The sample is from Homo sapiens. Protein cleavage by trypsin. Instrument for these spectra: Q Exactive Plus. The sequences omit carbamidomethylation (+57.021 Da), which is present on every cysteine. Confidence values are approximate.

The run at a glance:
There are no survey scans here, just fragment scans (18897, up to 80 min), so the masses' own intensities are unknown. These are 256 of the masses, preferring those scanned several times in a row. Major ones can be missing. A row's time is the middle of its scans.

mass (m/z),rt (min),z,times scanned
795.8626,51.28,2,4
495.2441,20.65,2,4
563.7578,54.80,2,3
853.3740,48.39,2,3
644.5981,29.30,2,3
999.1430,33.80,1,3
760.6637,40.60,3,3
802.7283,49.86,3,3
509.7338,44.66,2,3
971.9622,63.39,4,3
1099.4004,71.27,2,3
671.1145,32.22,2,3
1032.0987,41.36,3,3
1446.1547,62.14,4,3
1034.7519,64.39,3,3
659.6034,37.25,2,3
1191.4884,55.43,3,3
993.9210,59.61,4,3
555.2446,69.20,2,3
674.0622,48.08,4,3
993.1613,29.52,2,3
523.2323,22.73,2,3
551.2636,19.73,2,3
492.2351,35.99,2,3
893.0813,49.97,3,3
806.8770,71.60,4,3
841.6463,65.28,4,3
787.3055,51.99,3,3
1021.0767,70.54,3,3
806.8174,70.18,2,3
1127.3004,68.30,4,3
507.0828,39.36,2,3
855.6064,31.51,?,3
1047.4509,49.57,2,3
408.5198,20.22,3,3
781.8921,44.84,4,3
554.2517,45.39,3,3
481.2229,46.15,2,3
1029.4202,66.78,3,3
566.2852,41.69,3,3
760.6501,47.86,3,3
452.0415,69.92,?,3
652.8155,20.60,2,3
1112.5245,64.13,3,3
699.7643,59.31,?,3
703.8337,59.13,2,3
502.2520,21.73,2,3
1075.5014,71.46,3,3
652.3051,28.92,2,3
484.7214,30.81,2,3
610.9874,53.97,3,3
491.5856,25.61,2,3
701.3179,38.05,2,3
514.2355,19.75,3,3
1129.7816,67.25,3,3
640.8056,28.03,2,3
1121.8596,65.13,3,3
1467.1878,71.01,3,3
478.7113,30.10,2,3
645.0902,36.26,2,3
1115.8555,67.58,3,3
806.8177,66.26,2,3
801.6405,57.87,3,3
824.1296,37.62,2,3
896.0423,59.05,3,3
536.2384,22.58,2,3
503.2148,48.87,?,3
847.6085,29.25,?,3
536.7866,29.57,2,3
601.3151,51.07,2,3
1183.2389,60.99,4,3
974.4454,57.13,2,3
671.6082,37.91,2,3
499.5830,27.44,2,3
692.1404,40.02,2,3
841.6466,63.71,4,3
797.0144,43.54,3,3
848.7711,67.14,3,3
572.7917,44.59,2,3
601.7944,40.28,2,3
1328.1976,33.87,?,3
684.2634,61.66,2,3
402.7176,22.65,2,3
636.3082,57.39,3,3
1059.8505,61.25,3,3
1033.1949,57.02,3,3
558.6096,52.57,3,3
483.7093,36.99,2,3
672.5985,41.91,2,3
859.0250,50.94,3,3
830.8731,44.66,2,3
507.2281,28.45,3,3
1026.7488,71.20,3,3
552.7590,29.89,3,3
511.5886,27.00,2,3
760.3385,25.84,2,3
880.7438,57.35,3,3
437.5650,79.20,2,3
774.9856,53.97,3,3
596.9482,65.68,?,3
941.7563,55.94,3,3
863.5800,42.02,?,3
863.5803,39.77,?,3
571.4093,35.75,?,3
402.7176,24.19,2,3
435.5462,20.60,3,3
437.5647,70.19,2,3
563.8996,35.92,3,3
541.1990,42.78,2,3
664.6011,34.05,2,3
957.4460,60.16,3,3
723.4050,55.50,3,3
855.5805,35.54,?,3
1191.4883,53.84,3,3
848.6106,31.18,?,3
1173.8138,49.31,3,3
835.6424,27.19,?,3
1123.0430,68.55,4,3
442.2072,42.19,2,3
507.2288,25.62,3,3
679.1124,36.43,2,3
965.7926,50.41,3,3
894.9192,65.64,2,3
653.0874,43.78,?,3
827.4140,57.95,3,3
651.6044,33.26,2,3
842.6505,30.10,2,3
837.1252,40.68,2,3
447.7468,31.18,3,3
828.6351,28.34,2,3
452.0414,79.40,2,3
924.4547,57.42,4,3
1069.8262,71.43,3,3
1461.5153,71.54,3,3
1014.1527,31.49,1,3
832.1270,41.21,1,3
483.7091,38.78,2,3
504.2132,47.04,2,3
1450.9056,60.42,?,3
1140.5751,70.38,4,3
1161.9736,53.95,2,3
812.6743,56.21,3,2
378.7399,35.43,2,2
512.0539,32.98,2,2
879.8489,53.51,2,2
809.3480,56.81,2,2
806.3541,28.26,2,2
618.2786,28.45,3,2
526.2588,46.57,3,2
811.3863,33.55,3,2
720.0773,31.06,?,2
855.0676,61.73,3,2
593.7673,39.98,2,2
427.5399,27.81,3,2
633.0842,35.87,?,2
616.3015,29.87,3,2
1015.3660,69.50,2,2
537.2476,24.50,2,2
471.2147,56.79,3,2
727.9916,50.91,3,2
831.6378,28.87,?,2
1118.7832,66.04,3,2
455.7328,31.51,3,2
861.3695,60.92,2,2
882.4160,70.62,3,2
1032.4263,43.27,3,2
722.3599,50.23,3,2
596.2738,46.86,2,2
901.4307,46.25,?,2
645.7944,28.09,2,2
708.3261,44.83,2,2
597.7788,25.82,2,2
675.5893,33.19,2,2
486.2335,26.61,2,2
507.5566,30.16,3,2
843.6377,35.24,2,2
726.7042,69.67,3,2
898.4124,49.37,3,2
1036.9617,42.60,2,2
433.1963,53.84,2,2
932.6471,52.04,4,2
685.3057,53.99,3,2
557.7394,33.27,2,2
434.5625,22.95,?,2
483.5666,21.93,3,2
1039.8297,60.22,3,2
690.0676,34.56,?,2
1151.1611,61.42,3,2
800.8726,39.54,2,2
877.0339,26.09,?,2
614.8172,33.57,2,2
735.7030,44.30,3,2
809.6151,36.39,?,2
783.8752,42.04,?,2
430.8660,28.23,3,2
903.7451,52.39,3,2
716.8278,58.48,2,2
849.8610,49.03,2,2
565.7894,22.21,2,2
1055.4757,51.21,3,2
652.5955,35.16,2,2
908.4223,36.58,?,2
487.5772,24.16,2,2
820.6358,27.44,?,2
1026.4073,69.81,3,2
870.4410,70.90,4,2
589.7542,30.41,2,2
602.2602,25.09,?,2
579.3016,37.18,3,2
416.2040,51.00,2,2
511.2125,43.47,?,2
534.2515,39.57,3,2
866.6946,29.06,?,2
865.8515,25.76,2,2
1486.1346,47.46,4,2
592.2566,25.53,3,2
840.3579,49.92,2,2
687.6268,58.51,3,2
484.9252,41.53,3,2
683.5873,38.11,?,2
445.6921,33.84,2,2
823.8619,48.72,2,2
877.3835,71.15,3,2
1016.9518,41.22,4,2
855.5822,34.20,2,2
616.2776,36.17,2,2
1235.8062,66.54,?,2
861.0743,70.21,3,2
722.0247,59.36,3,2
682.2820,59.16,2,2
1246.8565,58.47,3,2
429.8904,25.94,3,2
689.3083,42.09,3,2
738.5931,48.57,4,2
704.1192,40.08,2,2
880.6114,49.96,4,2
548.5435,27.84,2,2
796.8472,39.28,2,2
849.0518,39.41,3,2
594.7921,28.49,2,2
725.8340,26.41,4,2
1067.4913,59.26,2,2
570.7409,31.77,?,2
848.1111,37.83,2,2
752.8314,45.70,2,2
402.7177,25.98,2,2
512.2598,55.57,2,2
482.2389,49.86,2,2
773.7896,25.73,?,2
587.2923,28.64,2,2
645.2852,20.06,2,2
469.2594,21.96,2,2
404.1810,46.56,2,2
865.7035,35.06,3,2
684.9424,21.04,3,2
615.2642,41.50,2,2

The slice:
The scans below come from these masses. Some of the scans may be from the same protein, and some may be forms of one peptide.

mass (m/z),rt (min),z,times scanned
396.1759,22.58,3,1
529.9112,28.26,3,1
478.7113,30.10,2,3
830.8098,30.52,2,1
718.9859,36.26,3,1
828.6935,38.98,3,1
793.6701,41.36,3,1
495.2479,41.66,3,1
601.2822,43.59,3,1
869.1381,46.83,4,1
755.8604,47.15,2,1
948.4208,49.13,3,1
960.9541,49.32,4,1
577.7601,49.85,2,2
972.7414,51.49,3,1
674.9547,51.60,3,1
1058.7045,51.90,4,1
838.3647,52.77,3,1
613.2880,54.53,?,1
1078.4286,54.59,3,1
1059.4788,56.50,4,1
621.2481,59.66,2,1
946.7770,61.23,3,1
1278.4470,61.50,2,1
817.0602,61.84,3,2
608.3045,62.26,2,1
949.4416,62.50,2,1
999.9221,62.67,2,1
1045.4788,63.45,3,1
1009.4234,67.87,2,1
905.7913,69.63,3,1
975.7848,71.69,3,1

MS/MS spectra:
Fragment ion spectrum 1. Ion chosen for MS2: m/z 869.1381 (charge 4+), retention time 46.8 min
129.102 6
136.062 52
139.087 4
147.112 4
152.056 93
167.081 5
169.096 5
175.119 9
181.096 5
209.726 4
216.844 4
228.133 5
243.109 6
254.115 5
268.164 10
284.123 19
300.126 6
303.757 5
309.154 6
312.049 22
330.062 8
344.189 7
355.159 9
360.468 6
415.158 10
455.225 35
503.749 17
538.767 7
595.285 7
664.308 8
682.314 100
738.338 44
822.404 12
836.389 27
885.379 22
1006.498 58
Peptide: GGQGDPAVPTQQPADPSTPEQQNS[Phospho]PSGSEQFVR, probability 90%
Ions assigned: 682.314 b8 | 1006.498 y9 | 455.225 y8²⁺ | 836.389 y15-H3PO4²⁺ | 885.379 y15²⁺ | 284.123 internal DPA | 503.749 y9²⁺ | 822.404 y7 | 268.164 internal PAV | 415.158 b5 | 355.159 internal PEQ | 175.119 y1 | 664.308 b8-H2O | 595.285 y11-H3PO4²⁺ | 243.109 b3 | 300.126 b4 | 169.096 internal PA

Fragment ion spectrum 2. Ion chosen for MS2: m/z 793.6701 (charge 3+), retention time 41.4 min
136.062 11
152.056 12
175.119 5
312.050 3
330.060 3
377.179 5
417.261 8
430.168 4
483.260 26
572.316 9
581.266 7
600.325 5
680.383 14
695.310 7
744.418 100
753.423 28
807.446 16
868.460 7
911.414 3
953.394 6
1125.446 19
Peptide: IRNS[Phospho]FVNNTQGDEENGFSDR, probability 85%
Ions assigned: 1125.446 y10 | 695.310 y6 | 581.266 y5 | 953.394 y8 | 600.325 b5-H3PO4 | 377.179 y3 | 175.119 y1 | 911.414 b7

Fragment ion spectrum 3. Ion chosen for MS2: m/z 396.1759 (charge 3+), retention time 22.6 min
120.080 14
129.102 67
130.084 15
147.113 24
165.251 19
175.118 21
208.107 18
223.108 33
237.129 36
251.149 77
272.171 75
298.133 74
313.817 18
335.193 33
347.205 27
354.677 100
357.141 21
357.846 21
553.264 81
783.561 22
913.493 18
Peptide: unidentified

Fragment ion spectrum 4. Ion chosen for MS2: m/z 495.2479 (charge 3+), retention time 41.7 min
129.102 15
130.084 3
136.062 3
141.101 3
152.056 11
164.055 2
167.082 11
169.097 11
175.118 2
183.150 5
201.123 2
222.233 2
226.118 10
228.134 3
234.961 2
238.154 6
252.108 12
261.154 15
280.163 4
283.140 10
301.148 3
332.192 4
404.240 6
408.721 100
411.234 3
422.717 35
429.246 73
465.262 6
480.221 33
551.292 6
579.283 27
Peptide: HNLDVVS[Phospho]PIPANK, probability 99%
Ions assigned: 429.246 y4 | 422.717 b8-H3PO4²⁺ | 480.221 b4 | 579.283 b5 | 129.102 y1-H2O | 261.154 y2 | 252.108 b2 | 169.097 internal PA | 283.140 internal PAN | 551.292 a5 | 404.240 y8-H3PO4²⁺ | 332.192 y3 | 130.084 y1-NH3 | 411.234 y4-H2O | 141.101 internal PA-CO | 228.134 internal NL

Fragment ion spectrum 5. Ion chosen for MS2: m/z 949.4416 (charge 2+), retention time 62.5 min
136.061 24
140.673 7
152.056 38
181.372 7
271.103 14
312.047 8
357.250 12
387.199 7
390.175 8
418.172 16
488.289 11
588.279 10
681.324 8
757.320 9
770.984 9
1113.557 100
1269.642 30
Peptide: S[Phospho]NSFIGVPNGEVEMPLK, probability 45%; else SNS[Phospho]FIGVPNGEVEMPLK, probability 45%
Too few site-determining ions to place the modification firmly.
Ions assigned, assuming the first: 1113.557 y10 | 1269.642 y12 | 418.172 b4-H3PO4 | 271.103 b3-H3PO4 | 357.250 y3 | 488.289 y4 | 588.279 b6-H3PO4

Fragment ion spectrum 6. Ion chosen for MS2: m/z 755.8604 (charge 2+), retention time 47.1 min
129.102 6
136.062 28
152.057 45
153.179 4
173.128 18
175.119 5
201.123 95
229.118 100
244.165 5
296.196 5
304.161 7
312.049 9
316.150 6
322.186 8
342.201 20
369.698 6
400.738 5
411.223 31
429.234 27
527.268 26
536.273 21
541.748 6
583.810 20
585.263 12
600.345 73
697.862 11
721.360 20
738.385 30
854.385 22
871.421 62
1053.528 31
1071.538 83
Peptide: DLISLDSS[Phospho]PAKER, probability 70%; else DLISLDS[Phospho]SPAKER, probability 25%
Too few site-determining ions to place the modification firmly.
Ions assigned, assuming the first: 229.118 b2 | 201.123 a2 | 1071.538 y10-H3PO4 | 600.345 y5 | 871.421 y8-H3PO4 | 411.223 b4-H2O | 429.234 b4 | 854.385 y7 | 536.273 y10-H3PO4²⁺ | 342.201 b3 | 585.263 y10²⁺ | 304.161 y2 | 316.150 internal SLD | 541.748 y9²⁺ | 175.119 y1

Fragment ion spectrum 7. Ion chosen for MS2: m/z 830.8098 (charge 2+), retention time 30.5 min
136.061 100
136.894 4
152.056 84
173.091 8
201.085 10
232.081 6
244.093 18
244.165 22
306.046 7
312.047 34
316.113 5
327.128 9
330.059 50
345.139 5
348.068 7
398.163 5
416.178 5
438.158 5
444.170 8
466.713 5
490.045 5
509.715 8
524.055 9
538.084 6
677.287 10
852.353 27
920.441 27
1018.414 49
Peptide: AEDGATPS[Phospho]PSNET[Phospho]PK, probability 75%; else AEDGATPS[Phospho]PS[Phospho]NETPK, probability 10%
Too few site-determining ions to place the modification firmly.
Ions assigned, assuming the first: 1018.414 y9-H3PO4 | 852.353 y7 | 244.165 y2 | 244.093 internal DGA | 201.085 b2 | 173.091 a2 | 444.170 b5 | 509.715 y9-H3PO4²⁺ | 416.178 a5 | 345.139 internal DGAT | 316.113 b3

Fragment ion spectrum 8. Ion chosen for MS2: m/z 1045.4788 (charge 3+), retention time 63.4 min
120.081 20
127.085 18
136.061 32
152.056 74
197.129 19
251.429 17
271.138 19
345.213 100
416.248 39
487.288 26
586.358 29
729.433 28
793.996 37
Peptide: GS[Phospho]PPLPAGPVPSQDITLS[Phospho]SEEEAEVAAPTK, probability 15%; else GS[Phospho]PPLPAGPVPSQDITLSS[Phospho]EEEAEVAAPTK, probability 5%; else GSPPLPAGPVPSQDITLS[Phospho]S[Phospho]EEEAEVAAPTK, probability 5%; else GS[Phospho]PPLPAGPVPSQDIT[Phospho]LSSEEEAEVAAPTK, probability 5%
Too few site-determining ions to place the modification firmly.
Ions assigned, assuming the first: 345.213 y3 | 416.248 y4 | 586.358 y6 | 487.288 y5 | 197.129 internal PV

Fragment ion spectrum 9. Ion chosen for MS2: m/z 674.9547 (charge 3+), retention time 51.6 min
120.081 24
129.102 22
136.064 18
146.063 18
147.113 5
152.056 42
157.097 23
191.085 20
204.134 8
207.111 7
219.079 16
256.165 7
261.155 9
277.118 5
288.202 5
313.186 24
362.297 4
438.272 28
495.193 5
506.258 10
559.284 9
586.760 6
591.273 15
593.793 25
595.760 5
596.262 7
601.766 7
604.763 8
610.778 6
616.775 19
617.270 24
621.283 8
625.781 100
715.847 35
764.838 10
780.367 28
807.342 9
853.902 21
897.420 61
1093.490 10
Peptide: MSFEILRGS[Phospho]DGEDSASGGK, probability 99%
Ions assigned: 897.420 y18-H3PO4²⁺ | 715.847 y15-H3PO4²⁺ | 780.367 y16-H3PO4²⁺ | 120.081 immonium F | 129.102 y1-H2O | 853.902 y17-H3PO4²⁺ | 191.085 a2 | 219.079 b2 | 506.258 y6 | 764.838 y15²⁺ | 261.155 y3 | 807.342 y9 | 204.134 y2 | 621.283 y7 | 495.193 b4 | 147.113 y1

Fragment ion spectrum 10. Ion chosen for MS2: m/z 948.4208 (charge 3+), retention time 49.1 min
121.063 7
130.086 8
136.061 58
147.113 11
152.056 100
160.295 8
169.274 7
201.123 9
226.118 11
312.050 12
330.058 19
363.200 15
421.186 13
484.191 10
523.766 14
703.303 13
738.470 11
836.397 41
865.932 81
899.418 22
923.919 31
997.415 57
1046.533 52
Peptide: GGPTSHPS[Phospho]PVPPPASS[Phospho]PSPLSGSALCGGK, probability 25%; else GGPTSHPS[Phospho]PVPPPASSPS[Phospho]PLSGSALCGGK, probability 15%; else GGPTSHPS[Phospho]PVPPPAS[Phospho]SPSPLSGSALCGGK, probability 5%; else GGPTS[Phospho]HPSPVPPPASS[Phospho]PSPLSGSALCGGK, probability 5%
Too few site-determining ions to place the modification firmly.
Ions assigned, assuming the first: 997.415 b10 | 1046.533 y11 | 836.397 y9 | 923.919 y19²⁺ | 363.200 internal PPPA | 523.766 y11²⁺ | 703.303 b8-H3PO4 | 421.186 y4 | 147.113 y1 | 130.086 y1-NH3

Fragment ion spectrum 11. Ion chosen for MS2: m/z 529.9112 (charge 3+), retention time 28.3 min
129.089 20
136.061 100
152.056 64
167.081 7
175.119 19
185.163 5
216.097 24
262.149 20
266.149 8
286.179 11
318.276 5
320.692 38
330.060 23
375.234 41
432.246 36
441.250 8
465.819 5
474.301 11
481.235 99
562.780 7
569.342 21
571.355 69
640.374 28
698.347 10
Peptide: TNTM[Oxidation]NGSKS[Phospho]PVISR, probability 95%
Ions assigned: 571.355 y5 | 375.234 y3 | 320.692 y6-H3PO4²⁺ | 640.374 y6-H3PO4 | 216.097 b2 | 262.149 y2 | 175.119 y1 | 474.301 y4 | 286.179 y5²⁺ | 562.780 y10²⁺

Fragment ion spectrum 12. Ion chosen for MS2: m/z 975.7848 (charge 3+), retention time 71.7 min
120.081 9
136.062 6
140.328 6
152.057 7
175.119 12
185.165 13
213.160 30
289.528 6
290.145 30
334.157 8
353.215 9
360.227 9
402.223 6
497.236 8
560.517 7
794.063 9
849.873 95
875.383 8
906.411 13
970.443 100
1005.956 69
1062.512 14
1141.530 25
Peptide: VIFWSALAGAIPLNGDS[Phospho]EEEANRDDR, probability 90%
Ions assigned: 970.443 y18-H3PO4²⁺ | 849.873 y15-H3PO4²⁺ | 1005.956 y19-H3PO4²⁺ | 213.160 b2 | 290.145 y2 | 1141.530 y22-H3PO4²⁺ | 906.411 y16-H3PO4²⁺ | 185.165 a2 | 175.119 y1 | 360.227 b3 | 120.081 immonium F | 497.236 internal PLNGD | 334.157 internal FW

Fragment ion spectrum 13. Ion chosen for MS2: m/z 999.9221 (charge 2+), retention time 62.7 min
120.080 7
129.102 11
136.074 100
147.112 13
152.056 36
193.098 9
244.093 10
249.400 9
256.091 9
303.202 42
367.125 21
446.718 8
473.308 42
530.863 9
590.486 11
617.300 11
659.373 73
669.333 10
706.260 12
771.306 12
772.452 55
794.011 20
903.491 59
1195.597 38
Peptide: TGYES[Phospho]GEYEMLGEGLGVK, probability 75%; else T[Phospho]GYESGEYEMLGEGLGVK, probability 10%
Too few site-determining ions to place the modification firmly.
Ions assigned, assuming the first: 136.074 immonium Y | 659.373 y7 | 903.491 y9 | 772.452 y8 | 303.202 y3 | 473.308 y5 | 1195.597 y11 | 147.112 y1 | 706.260 b7-H3PO4 | 129.102 y1-H2O | 244.093 internal GEG

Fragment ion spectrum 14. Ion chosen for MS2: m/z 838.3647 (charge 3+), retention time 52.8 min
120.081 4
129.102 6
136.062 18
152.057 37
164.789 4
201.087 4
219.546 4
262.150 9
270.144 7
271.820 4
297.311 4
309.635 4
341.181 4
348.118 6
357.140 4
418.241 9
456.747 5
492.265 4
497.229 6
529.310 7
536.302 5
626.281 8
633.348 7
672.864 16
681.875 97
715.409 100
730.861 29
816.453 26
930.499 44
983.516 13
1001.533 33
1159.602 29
Peptide: unknown

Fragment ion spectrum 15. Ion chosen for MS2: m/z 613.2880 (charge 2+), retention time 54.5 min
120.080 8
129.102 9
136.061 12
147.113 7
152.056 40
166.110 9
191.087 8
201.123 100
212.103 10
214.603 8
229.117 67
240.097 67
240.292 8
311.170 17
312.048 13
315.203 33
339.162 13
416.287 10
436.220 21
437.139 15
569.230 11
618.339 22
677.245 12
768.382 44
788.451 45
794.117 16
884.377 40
Peptide: DLISLDSS[Phospho]PAK, probability 50%; else DLISLDS[Phospho]SPAK, probability 30%; else DLIS[Phospho]LDSSPAK, probability 15%
Too few site-determining ions to place the modification firmly.
Ions assigned, assuming the first: 201.123 a2 | 229.117 b2 | 884.377 y8 | 315.203 y3 | 569.230 y5 | 129.102 y1-H2O | 147.113 y1

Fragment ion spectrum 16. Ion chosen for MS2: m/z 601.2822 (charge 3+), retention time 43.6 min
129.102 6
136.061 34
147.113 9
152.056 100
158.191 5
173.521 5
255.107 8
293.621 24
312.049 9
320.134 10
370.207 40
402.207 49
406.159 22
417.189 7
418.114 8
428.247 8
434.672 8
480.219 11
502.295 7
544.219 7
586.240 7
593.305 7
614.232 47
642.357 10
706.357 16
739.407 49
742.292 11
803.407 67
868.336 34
Peptide: [Acetyl]-AHS[Phospho]PVQSGLPGM[Oxidation]QNLK, probability 99%
Ions assigned: 803.407 y7 | 402.207 y7²⁺ | 739.407 y7-CH4SO | 614.232 b5 | 370.207 y7-CH4SO²⁺ | 868.336 b8-H2O | 406.159 b7-H2O²⁺ | 706.357 y6 | 742.292 b6 | 642.357 y6-CH4SO | 320.134 b3-H3PO4 | 147.113 y1 | 418.114 b3 | 434.672 b8-H2O²⁺ | 544.219 internal PGM[Oxidation]QN | 586.240 a5 | 417.189 b4-H3PO4 | 502.295 y4 | 129.102 y1-H2O

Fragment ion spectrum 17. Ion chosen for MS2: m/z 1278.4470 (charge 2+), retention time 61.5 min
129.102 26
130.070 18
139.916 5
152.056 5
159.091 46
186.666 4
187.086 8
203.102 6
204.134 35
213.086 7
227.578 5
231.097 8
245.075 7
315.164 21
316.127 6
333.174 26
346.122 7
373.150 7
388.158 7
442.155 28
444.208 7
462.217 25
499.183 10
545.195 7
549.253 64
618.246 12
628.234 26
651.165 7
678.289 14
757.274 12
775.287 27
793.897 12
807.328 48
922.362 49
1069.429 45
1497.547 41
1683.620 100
Peptide: TEDGGWEWS[Phospho]DDEFDEESEEGK, probability 99%
Ions assigned: 1683.620 y14-H3PO4 | 549.253 y5 | 922.362 y8 | 807.328 y7 | 159.091 immonium W | 1069.429 y9 | 1497.547 y13-H3PO4 | 204.134 y2 | 442.155 b5-H2O | 775.287 b7 | 129.102 y1-H2O | 628.234 b6-H2O | 333.174 y3 | 462.217 y4 | 315.164 y3-H2O | 678.289 y6 | 757.274 b7-H2O | 231.097 b2 | 245.075 internal ED | 444.208 y4-H2O | 213.086 b2-H2O | 373.150 internal GWE | 346.122 b3 | 203.102 a2 | 316.127 internal WE

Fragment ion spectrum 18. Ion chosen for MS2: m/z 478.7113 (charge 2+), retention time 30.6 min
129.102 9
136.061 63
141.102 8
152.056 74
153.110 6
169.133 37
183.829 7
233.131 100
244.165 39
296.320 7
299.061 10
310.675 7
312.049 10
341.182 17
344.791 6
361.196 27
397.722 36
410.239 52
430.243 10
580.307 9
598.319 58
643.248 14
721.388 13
Peptide: none found

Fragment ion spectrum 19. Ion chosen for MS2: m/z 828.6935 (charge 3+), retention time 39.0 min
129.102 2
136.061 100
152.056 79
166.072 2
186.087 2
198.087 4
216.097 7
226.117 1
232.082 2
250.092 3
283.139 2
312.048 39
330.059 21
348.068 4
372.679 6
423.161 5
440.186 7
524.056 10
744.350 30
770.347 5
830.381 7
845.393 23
Peptide: QGGSQPSSFS[Phospho]PGQSQVTPQDQEK, probability 30%; else QGGSQPSSFSPGQS[Phospho]QVTPQDQEK, probability 10%; else QGGS[Phospho]QPSSFSPGQSQVTPQDQEK, probability 10%; else QGGSQPSS[Phospho]FSPGQSQVTPQDQEK, probability 5%
Too few site-determining ions to place the modification firmly.
Ions assigned, assuming the first: 744.350 y6 | 845.393 y7 | 440.186 b5-H2O | 372.679 y6²⁺ | 129.102 y1-H2O | 186.087 b2

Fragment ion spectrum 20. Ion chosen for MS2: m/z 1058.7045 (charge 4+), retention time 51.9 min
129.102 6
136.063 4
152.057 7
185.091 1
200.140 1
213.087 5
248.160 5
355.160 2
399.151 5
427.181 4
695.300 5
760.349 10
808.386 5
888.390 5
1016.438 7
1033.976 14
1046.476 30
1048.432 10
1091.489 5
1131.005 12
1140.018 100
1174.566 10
Peptide: EKDAESVECPDADS[Phospho]LNIPDVDEEGYSIKPETNQNDTK, probability 55%
Ions assigned: 1140.018 y20²⁺ | 1046.476 y9 | 1033.976 y18²⁺ | 1131.005 y20-H2O²⁺ | 760.349 y20³⁺ | 1048.432 b9 | 1174.566 y10 | 129.102 y1-H2O | 213.087 internal PD | 248.160 y2 | 888.390 b8 | 399.151 internal PDAD | 1091.489 y19²⁺ | 427.181 b4-NH3 | 355.160 b3-H2O | 185.091 internal PD-CO

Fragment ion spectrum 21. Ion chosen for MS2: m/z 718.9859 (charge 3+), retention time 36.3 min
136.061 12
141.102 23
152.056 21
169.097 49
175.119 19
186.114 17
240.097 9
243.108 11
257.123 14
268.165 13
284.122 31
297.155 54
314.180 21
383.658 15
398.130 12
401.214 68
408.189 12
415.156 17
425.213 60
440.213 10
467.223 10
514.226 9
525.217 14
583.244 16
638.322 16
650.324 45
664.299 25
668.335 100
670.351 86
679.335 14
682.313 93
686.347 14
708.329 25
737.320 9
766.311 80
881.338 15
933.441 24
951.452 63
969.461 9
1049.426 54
Peptide: GGQGDPAVPAQQPADPST[Phospho]PER, probability 70%; else GGQGDPAVPAQQPADPS[Phospho]TPER, probability 20%
Too few site-determining ions to place the modification firmly.
Ions assigned, assuming the first: 668.335 y6-H3PO4 | 682.313 b8 | 766.311 y6 | 401.214 y3 | 951.452 y9-H3PO4 | 425.213 internal PAQQ | 1049.426 y9 | 297.155 internal PAQ | 169.097 internal PA | 284.122 internal DPA | 664.299 b8-H2O | 141.102 internal PA-CO | 175.119 y1 | 415.156 b5 | 583.244 b7 | 383.658 y6²⁺ | 881.338 y7 | 525.217 y9²⁺ | 257.123 internal QQ | 268.165 internal PAV | 398.130 b5-NH3 | 243.108 b3 | 737.320 y13²⁺

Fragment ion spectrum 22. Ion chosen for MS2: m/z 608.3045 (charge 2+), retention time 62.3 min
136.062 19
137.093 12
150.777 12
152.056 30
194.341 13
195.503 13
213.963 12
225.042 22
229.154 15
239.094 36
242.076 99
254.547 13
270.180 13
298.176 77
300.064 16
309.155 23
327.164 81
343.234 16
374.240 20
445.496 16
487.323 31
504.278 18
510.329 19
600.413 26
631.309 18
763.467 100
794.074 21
Peptide: S[Phospho]DGIYIINLK, probability 99%
Ions assigned: 763.467 y6 | 242.076 b3-H3PO4 | 487.323 y4 | 600.413 y5 | 374.240 y3 | 504.278 internal YIIN | 631.309 b6-H3PO4

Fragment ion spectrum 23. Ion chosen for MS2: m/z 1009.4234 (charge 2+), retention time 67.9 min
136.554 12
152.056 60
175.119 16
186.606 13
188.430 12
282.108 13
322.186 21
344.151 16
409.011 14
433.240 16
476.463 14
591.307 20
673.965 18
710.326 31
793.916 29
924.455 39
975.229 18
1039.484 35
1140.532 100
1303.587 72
Peptide: T[Phospho]QSGNFYTDTLGMAEFR, probability 45%; else TQS[Phospho]GNFYTDTLGMAEFR, probability 40%
Too few site-determining ions to place the modification firmly.
Ions assigned, assuming the first: 1140.532 y10 | 1303.587 y11 | 924.455 y8 | 1039.484 y9 | 710.326 y6 | 322.186 y2 | 175.119 y1

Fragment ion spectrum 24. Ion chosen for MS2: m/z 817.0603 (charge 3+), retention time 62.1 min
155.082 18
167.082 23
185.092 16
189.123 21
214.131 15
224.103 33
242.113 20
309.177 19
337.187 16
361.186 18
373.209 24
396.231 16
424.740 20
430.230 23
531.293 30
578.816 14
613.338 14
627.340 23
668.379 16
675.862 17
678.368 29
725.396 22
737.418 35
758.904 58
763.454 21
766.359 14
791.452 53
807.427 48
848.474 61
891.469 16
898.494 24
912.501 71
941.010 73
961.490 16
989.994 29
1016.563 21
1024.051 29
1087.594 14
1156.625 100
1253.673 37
Peptide: IGSGSFGDIY[Phospho]LGANIASGEEVAIK picked at isotope +1, probability 15%; else GPPGPYGRPGY[Phospho]KGEIGFPGRPGR, probability 5%; else IGSGSFGDIYLGANIAS[Phospho]GEEVAIK picked at isotope +1, probability 5%
Ions assigned, assuming the first: 373.209 y7²⁺ | 1016.563 y10

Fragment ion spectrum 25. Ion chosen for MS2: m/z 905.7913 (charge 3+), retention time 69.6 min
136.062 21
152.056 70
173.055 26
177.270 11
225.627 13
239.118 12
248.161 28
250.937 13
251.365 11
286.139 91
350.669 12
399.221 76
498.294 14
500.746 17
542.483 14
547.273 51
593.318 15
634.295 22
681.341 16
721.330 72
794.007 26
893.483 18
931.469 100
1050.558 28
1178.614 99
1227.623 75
Peptide: unidentified

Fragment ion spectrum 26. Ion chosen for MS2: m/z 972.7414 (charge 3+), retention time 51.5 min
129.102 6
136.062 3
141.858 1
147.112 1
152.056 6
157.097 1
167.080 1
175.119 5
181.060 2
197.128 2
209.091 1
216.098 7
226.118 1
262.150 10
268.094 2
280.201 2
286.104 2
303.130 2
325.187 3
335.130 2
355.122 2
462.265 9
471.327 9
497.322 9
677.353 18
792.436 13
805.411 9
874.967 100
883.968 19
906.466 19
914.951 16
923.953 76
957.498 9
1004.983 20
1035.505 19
Peptide: SQSS[Phospho]EGVSSLSSS[Phospho]PSNSLETQSQSLSR, probability 15%; else SQSSEGVS[Phospho]SLSSS[Phospho]PSNSLETQSQSLSR, probability 5%; else SQSS[Phospho]EGVSSLSSSPSNS[Phospho]LETQSQSLSR, probability 5%; else SQSSEGVSSLSSS[Phospho]PSNS[Phospho]LETQSQSLSR, probability 5%
Too few site-determining ions to place the modification firmly.
Ions assigned, assuming the first: 906.466 y8 | 1035.505 y9 | 677.353 y6 | 262.150 y2 | 462.265 y4 | 805.411 y7 | 216.098 b2 | 175.119 y1 | 303.130 b3 | 286.104 b3-NH3

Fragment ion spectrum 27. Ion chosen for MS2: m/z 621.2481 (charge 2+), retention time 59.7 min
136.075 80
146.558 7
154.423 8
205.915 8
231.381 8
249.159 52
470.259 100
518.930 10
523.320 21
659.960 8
Peptide: YLS[Phospho]FT[Phospho]PPEK, probability 55%; else Y[Phospho]LS[Phospho]FTPPEK, probability 5%
Too few site-determining ions to place the modification firmly.
Ions assigned, assuming the first: 470.259 y4 | 136.075 immonium Y | 249.159 a2

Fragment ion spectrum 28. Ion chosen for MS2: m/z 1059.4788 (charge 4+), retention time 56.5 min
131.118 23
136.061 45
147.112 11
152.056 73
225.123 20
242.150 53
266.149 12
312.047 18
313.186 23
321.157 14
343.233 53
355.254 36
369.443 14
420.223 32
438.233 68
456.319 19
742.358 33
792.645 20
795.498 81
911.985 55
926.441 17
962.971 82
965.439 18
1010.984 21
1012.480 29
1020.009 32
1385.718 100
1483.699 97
Peptide: LQAYLEEHAEEEANEEDVLGDETEEEET[Phospho]KPIELPVK, probability 30%; else LQAYLEEHAEEEANEEDVLGDET[Phospho]EEEETKPIELPVK, probability 30%
Too few site-determining ions to place the modification firmly.
Ions assigned, assuming the first: 962.971 y17-H3PO4²⁺ | 795.498 y7 | 242.150 b2 | 343.233 y3 | 313.186 b3 | 225.123 b2-NH3 | 456.319 y4 | 147.112 y1

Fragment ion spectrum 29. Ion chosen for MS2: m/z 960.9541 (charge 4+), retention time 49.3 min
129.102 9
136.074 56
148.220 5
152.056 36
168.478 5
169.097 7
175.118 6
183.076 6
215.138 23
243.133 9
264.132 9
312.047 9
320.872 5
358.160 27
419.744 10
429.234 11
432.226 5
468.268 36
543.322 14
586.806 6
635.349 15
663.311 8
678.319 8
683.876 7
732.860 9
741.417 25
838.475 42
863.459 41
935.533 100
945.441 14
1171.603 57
Peptide: LEDVSKPPAYAYPATPSSHPTS[Phospho]PPPAS[Phospho]PPPTPGITR, probability 30%; else LEDVSKPPAYAYPAT[Phospho]PSSHPTSPPPAS[Phospho]PPPTPGITR, probability 25%; else LEDVSKPPAYAYPATPS[Phospho]SHPTSPPPAS[Phospho]PPPTPGITR, probability 10%; else LEDVSKPPAYAYPATPSS[Phospho]HPTSPPPAS[Phospho]PPPTPGITR, probability 10%
Too few site-determining ions to place the modification firmly.
Ions assigned, assuming the first: 935.533 y9 | 1171.603 b11 | 136.074 immonium Y | 838.475 y8 | 468.268 y9²⁺ | 358.160 b3 | 741.417 y7 | 215.138 a2 | 635.349 y13-H3PO4²⁺ | 543.322 y5 | 419.744 y8²⁺ | 243.133 b2 | 732.860 y14²⁺ | 663.311 internal PPAYAY | 683.876 y14-H3PO4²⁺ | 169.097 internal PA | 175.118 y1

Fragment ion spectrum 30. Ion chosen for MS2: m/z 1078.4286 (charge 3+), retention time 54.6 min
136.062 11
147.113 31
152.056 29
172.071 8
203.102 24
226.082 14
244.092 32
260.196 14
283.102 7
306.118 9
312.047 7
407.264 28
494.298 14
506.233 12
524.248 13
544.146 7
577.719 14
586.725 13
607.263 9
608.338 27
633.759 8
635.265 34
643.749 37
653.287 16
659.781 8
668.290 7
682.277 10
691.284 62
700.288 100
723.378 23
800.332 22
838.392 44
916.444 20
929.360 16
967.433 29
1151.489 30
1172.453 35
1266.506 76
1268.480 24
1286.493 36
Peptide: EGHSLEM[Oxidation]ENENLVENGADS[Phospho]DEDDNSFLK, probability 99%
Ions assigned: 700.288 b12²⁺ | 1266.506 y11-H3PO4 | 691.284 b12-H2O²⁺ | 838.392 y7 | 643.749 b11²⁺ | 1286.493 b11 | 1172.453 b10 | 244.092 internal EN | 147.113 y1 | 1151.489 y10-H3PO4 | 967.433 y8 | 407.264 y3 | 608.338 y5 | 1268.480 b11-H2O | 800.332 b7 | 653.287 b6 | 929.360 b8 | 226.082 internal EN-H2O | 494.298 y4 | 577.719 b10-H2O²⁺ | 260.196 y2 | 586.725 b10²⁺ | 524.248 b5 | 506.233 b5-H2O | 306.118 b3-H2O | 172.071 internal NG | 633.759 y11-H3PO4²⁺

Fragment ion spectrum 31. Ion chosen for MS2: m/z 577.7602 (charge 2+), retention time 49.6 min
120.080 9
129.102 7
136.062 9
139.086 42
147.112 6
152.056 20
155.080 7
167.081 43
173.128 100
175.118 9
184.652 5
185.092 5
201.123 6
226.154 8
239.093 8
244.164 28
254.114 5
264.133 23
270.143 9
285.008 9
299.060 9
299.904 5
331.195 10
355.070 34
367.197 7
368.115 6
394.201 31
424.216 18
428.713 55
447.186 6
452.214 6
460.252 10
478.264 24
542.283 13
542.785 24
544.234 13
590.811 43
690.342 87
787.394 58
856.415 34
Peptide: SLS[Phospho]PCRAQR, probability 50%
Ions assigned: 173.128 a2 | 690.342 y5 | 787.394 y6 | 428.713 y7-H3PO4²⁺ | 856.415 y7-H3PO4 | 394.201 y6²⁺ | 175.118 y1 | 270.143 b3-H3PO4 | 367.197 b4-H3PO4 | 368.115 b3 | 201.123 b2

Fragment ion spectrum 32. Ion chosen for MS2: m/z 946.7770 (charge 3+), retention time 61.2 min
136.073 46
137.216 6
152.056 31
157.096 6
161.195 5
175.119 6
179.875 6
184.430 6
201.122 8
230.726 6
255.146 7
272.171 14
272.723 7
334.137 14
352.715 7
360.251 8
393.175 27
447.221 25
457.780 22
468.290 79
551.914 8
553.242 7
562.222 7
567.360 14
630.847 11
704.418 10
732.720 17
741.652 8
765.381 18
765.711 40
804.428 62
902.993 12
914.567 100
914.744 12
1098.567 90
Peptide: ISYT[Phospho]PPES[Phospho]PVPSYASSTPLHVPVPR, probability 80%; else IS[Phospho]YTPPES[Phospho]PVPSYASSTPLHVPVPR, probability 5%
Too few site-determining ions to place the modification firmly.
Ions assigned, assuming the first: 914.567 y8 | 1098.567 y21-H3PO4²⁺ | 468.290 y4 | 804.428 y15²⁺ | 136.073 immonium Y | 447.221 b4-H3PO4 | 457.780 y8²⁺ | 567.360 y5 | 272.171 y2 | 630.847 y12²⁺ | 704.418 y6 | 201.122 b2 | 352.715 y6²⁺ | 255.146 y2-NH3 | 175.119 y1

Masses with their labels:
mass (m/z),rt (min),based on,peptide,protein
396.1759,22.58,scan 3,not assigned,-
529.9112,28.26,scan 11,TNTM[Oxidation]NGSKS[Phospho]PVISR,ENAH
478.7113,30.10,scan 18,not assigned,-
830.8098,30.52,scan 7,AEDGATPS[Phospho]PSNET[Phospho]PK (site uncertain),MARCKS
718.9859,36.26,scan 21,GGQGDPAVPAQQPADPST[Phospho]PER (site uncertain),ZNF185
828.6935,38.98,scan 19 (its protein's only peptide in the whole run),QGGSQPSSFS[Phospho]PGQSQVTPQDQEK (only a guess),"CSTF2T, if the peptide is right (rests on one peptide)"
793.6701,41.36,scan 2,IRNS[Phospho]FVNNTQGDEENGFSDR,ARHGAP5
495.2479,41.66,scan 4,HNLDVVS[Phospho]PIPANK,ARHGAP5
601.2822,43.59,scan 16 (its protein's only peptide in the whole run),[Acetyl]-AHS[Phospho]PVQSGLPGM[Oxidation]QNLK,STK24 (rests on one peptide)
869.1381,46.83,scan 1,GGQGDPAVPTQQPADPSTPEQQNS[Phospho]PSGSEQFVR,ZNF185
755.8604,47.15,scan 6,DLISLDSS[Phospho]PAKER (site uncertain),SOX13
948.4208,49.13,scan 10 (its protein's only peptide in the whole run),GGPTSHPS[Phospho]PVPPPASS[Phospho]PSPLSGSALCGGK (only a guess),"TAF6, if the peptide is right (rests on one peptide)"
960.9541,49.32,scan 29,LEDVSKPPAYAYPATPSSHPTS[Phospho]PPPAS[Phospho]PPPTPGITR (only a guess),"TNRC18, if the peptide is right"
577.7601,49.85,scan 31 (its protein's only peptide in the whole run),SLS[Phospho]PCRAQR (only a guess),"KRT78 (or a close relative), a contaminant, if the peptide is right (rests on one peptide)"
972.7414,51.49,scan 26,SQSS[Phospho]EGVSSLSSS[Phospho]PSNSLETQSQSLSR (only a guess),"UBE4B, if the peptide is right"
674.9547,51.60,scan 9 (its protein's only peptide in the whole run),MSFEILRGS[Phospho]DGEDSASGGK,ESPL1 (rests on one peptide)
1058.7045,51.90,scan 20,EKDAESVECPDADS[Phospho]LNIPDVDEEGYSIKPETNQNDTK (uncertain),"FCHO2, if the peptide is right"
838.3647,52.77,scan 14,not assigned,-
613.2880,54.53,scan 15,DLISLDSS[Phospho]PAK (site uncertain),SOX13
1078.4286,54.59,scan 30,EGHSLEM[Oxidation]ENENLVENGADS[Phospho]DEDDNSFLK,LIMA1
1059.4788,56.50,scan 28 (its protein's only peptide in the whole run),LQAYLEEHAEEEANEEDVLGDETEEEET[Phospho]KPIELPVK (only a guess),"SARNP, if the peptide is right (rests on one peptide)"
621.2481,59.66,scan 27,YLS[Phospho]FT[Phospho]PPEK (uncertain),"PAK2, if the peptide is right"
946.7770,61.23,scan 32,ISYT[Phospho]PPES[Phospho]PVPSYASSTPLHVPVPR (site uncertain),ETV6
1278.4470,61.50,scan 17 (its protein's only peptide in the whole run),TEDGGWEWS[Phospho]DDEFDEESEEGK,OXSR1 (rests on one peptide)
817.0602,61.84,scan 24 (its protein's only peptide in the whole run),IGSGSFGDIY[Phospho]LGANIASGEEVAIK picked at isotope +1 (only a guess),"CSNK1E, if the peptide is right (rests on one peptide)"
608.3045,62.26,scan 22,S[Phospho]DGIYIINLK,RPSA2 (or a close relative)
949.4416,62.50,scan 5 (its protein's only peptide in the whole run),S[Phospho]NSFIGVPNGEVEMPLK (site uncertain),TDRD3 (rests on one peptide)
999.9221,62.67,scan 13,TGYES[Phospho]GEYEMLGEGLGVK (site uncertain),DCTN2
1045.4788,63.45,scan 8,GS[Phospho]PPLPAGPVPSQDITLS[Phospho]SEEEAEVAAPTK (only a guess),"RABL6, if the peptide is right"
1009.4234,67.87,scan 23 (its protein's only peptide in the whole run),T[Phospho]QSGNFYTDTLGMAEFR (site uncertain),PPFIBP2 (rests on one peptide)
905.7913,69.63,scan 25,not assigned,-
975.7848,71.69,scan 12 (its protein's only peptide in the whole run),VIFWSALAGAIPLNGDS[Phospho]EEEANRDDR,LSG1 (rests on one peptide)

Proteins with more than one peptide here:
- Scans 1 and 21: 2 peptides of Zinc finger protein 185 (ZNF185, O15231). These scans cover residues 430-450 and 496-528 of its 689 residues.
- Scans 2 and 4: 2 peptides of Rho GTPase-activating protein 5 (ARHGAP5, Q13017). These scans cover residues 759-771 and 1121-1140 of its 1502 residues.
- Scans 6 and 15: 2 peptides of Transcription factor SOX-13 (SOX13, Q9UN79). These scans cover residues 379-391 of its 622 residues.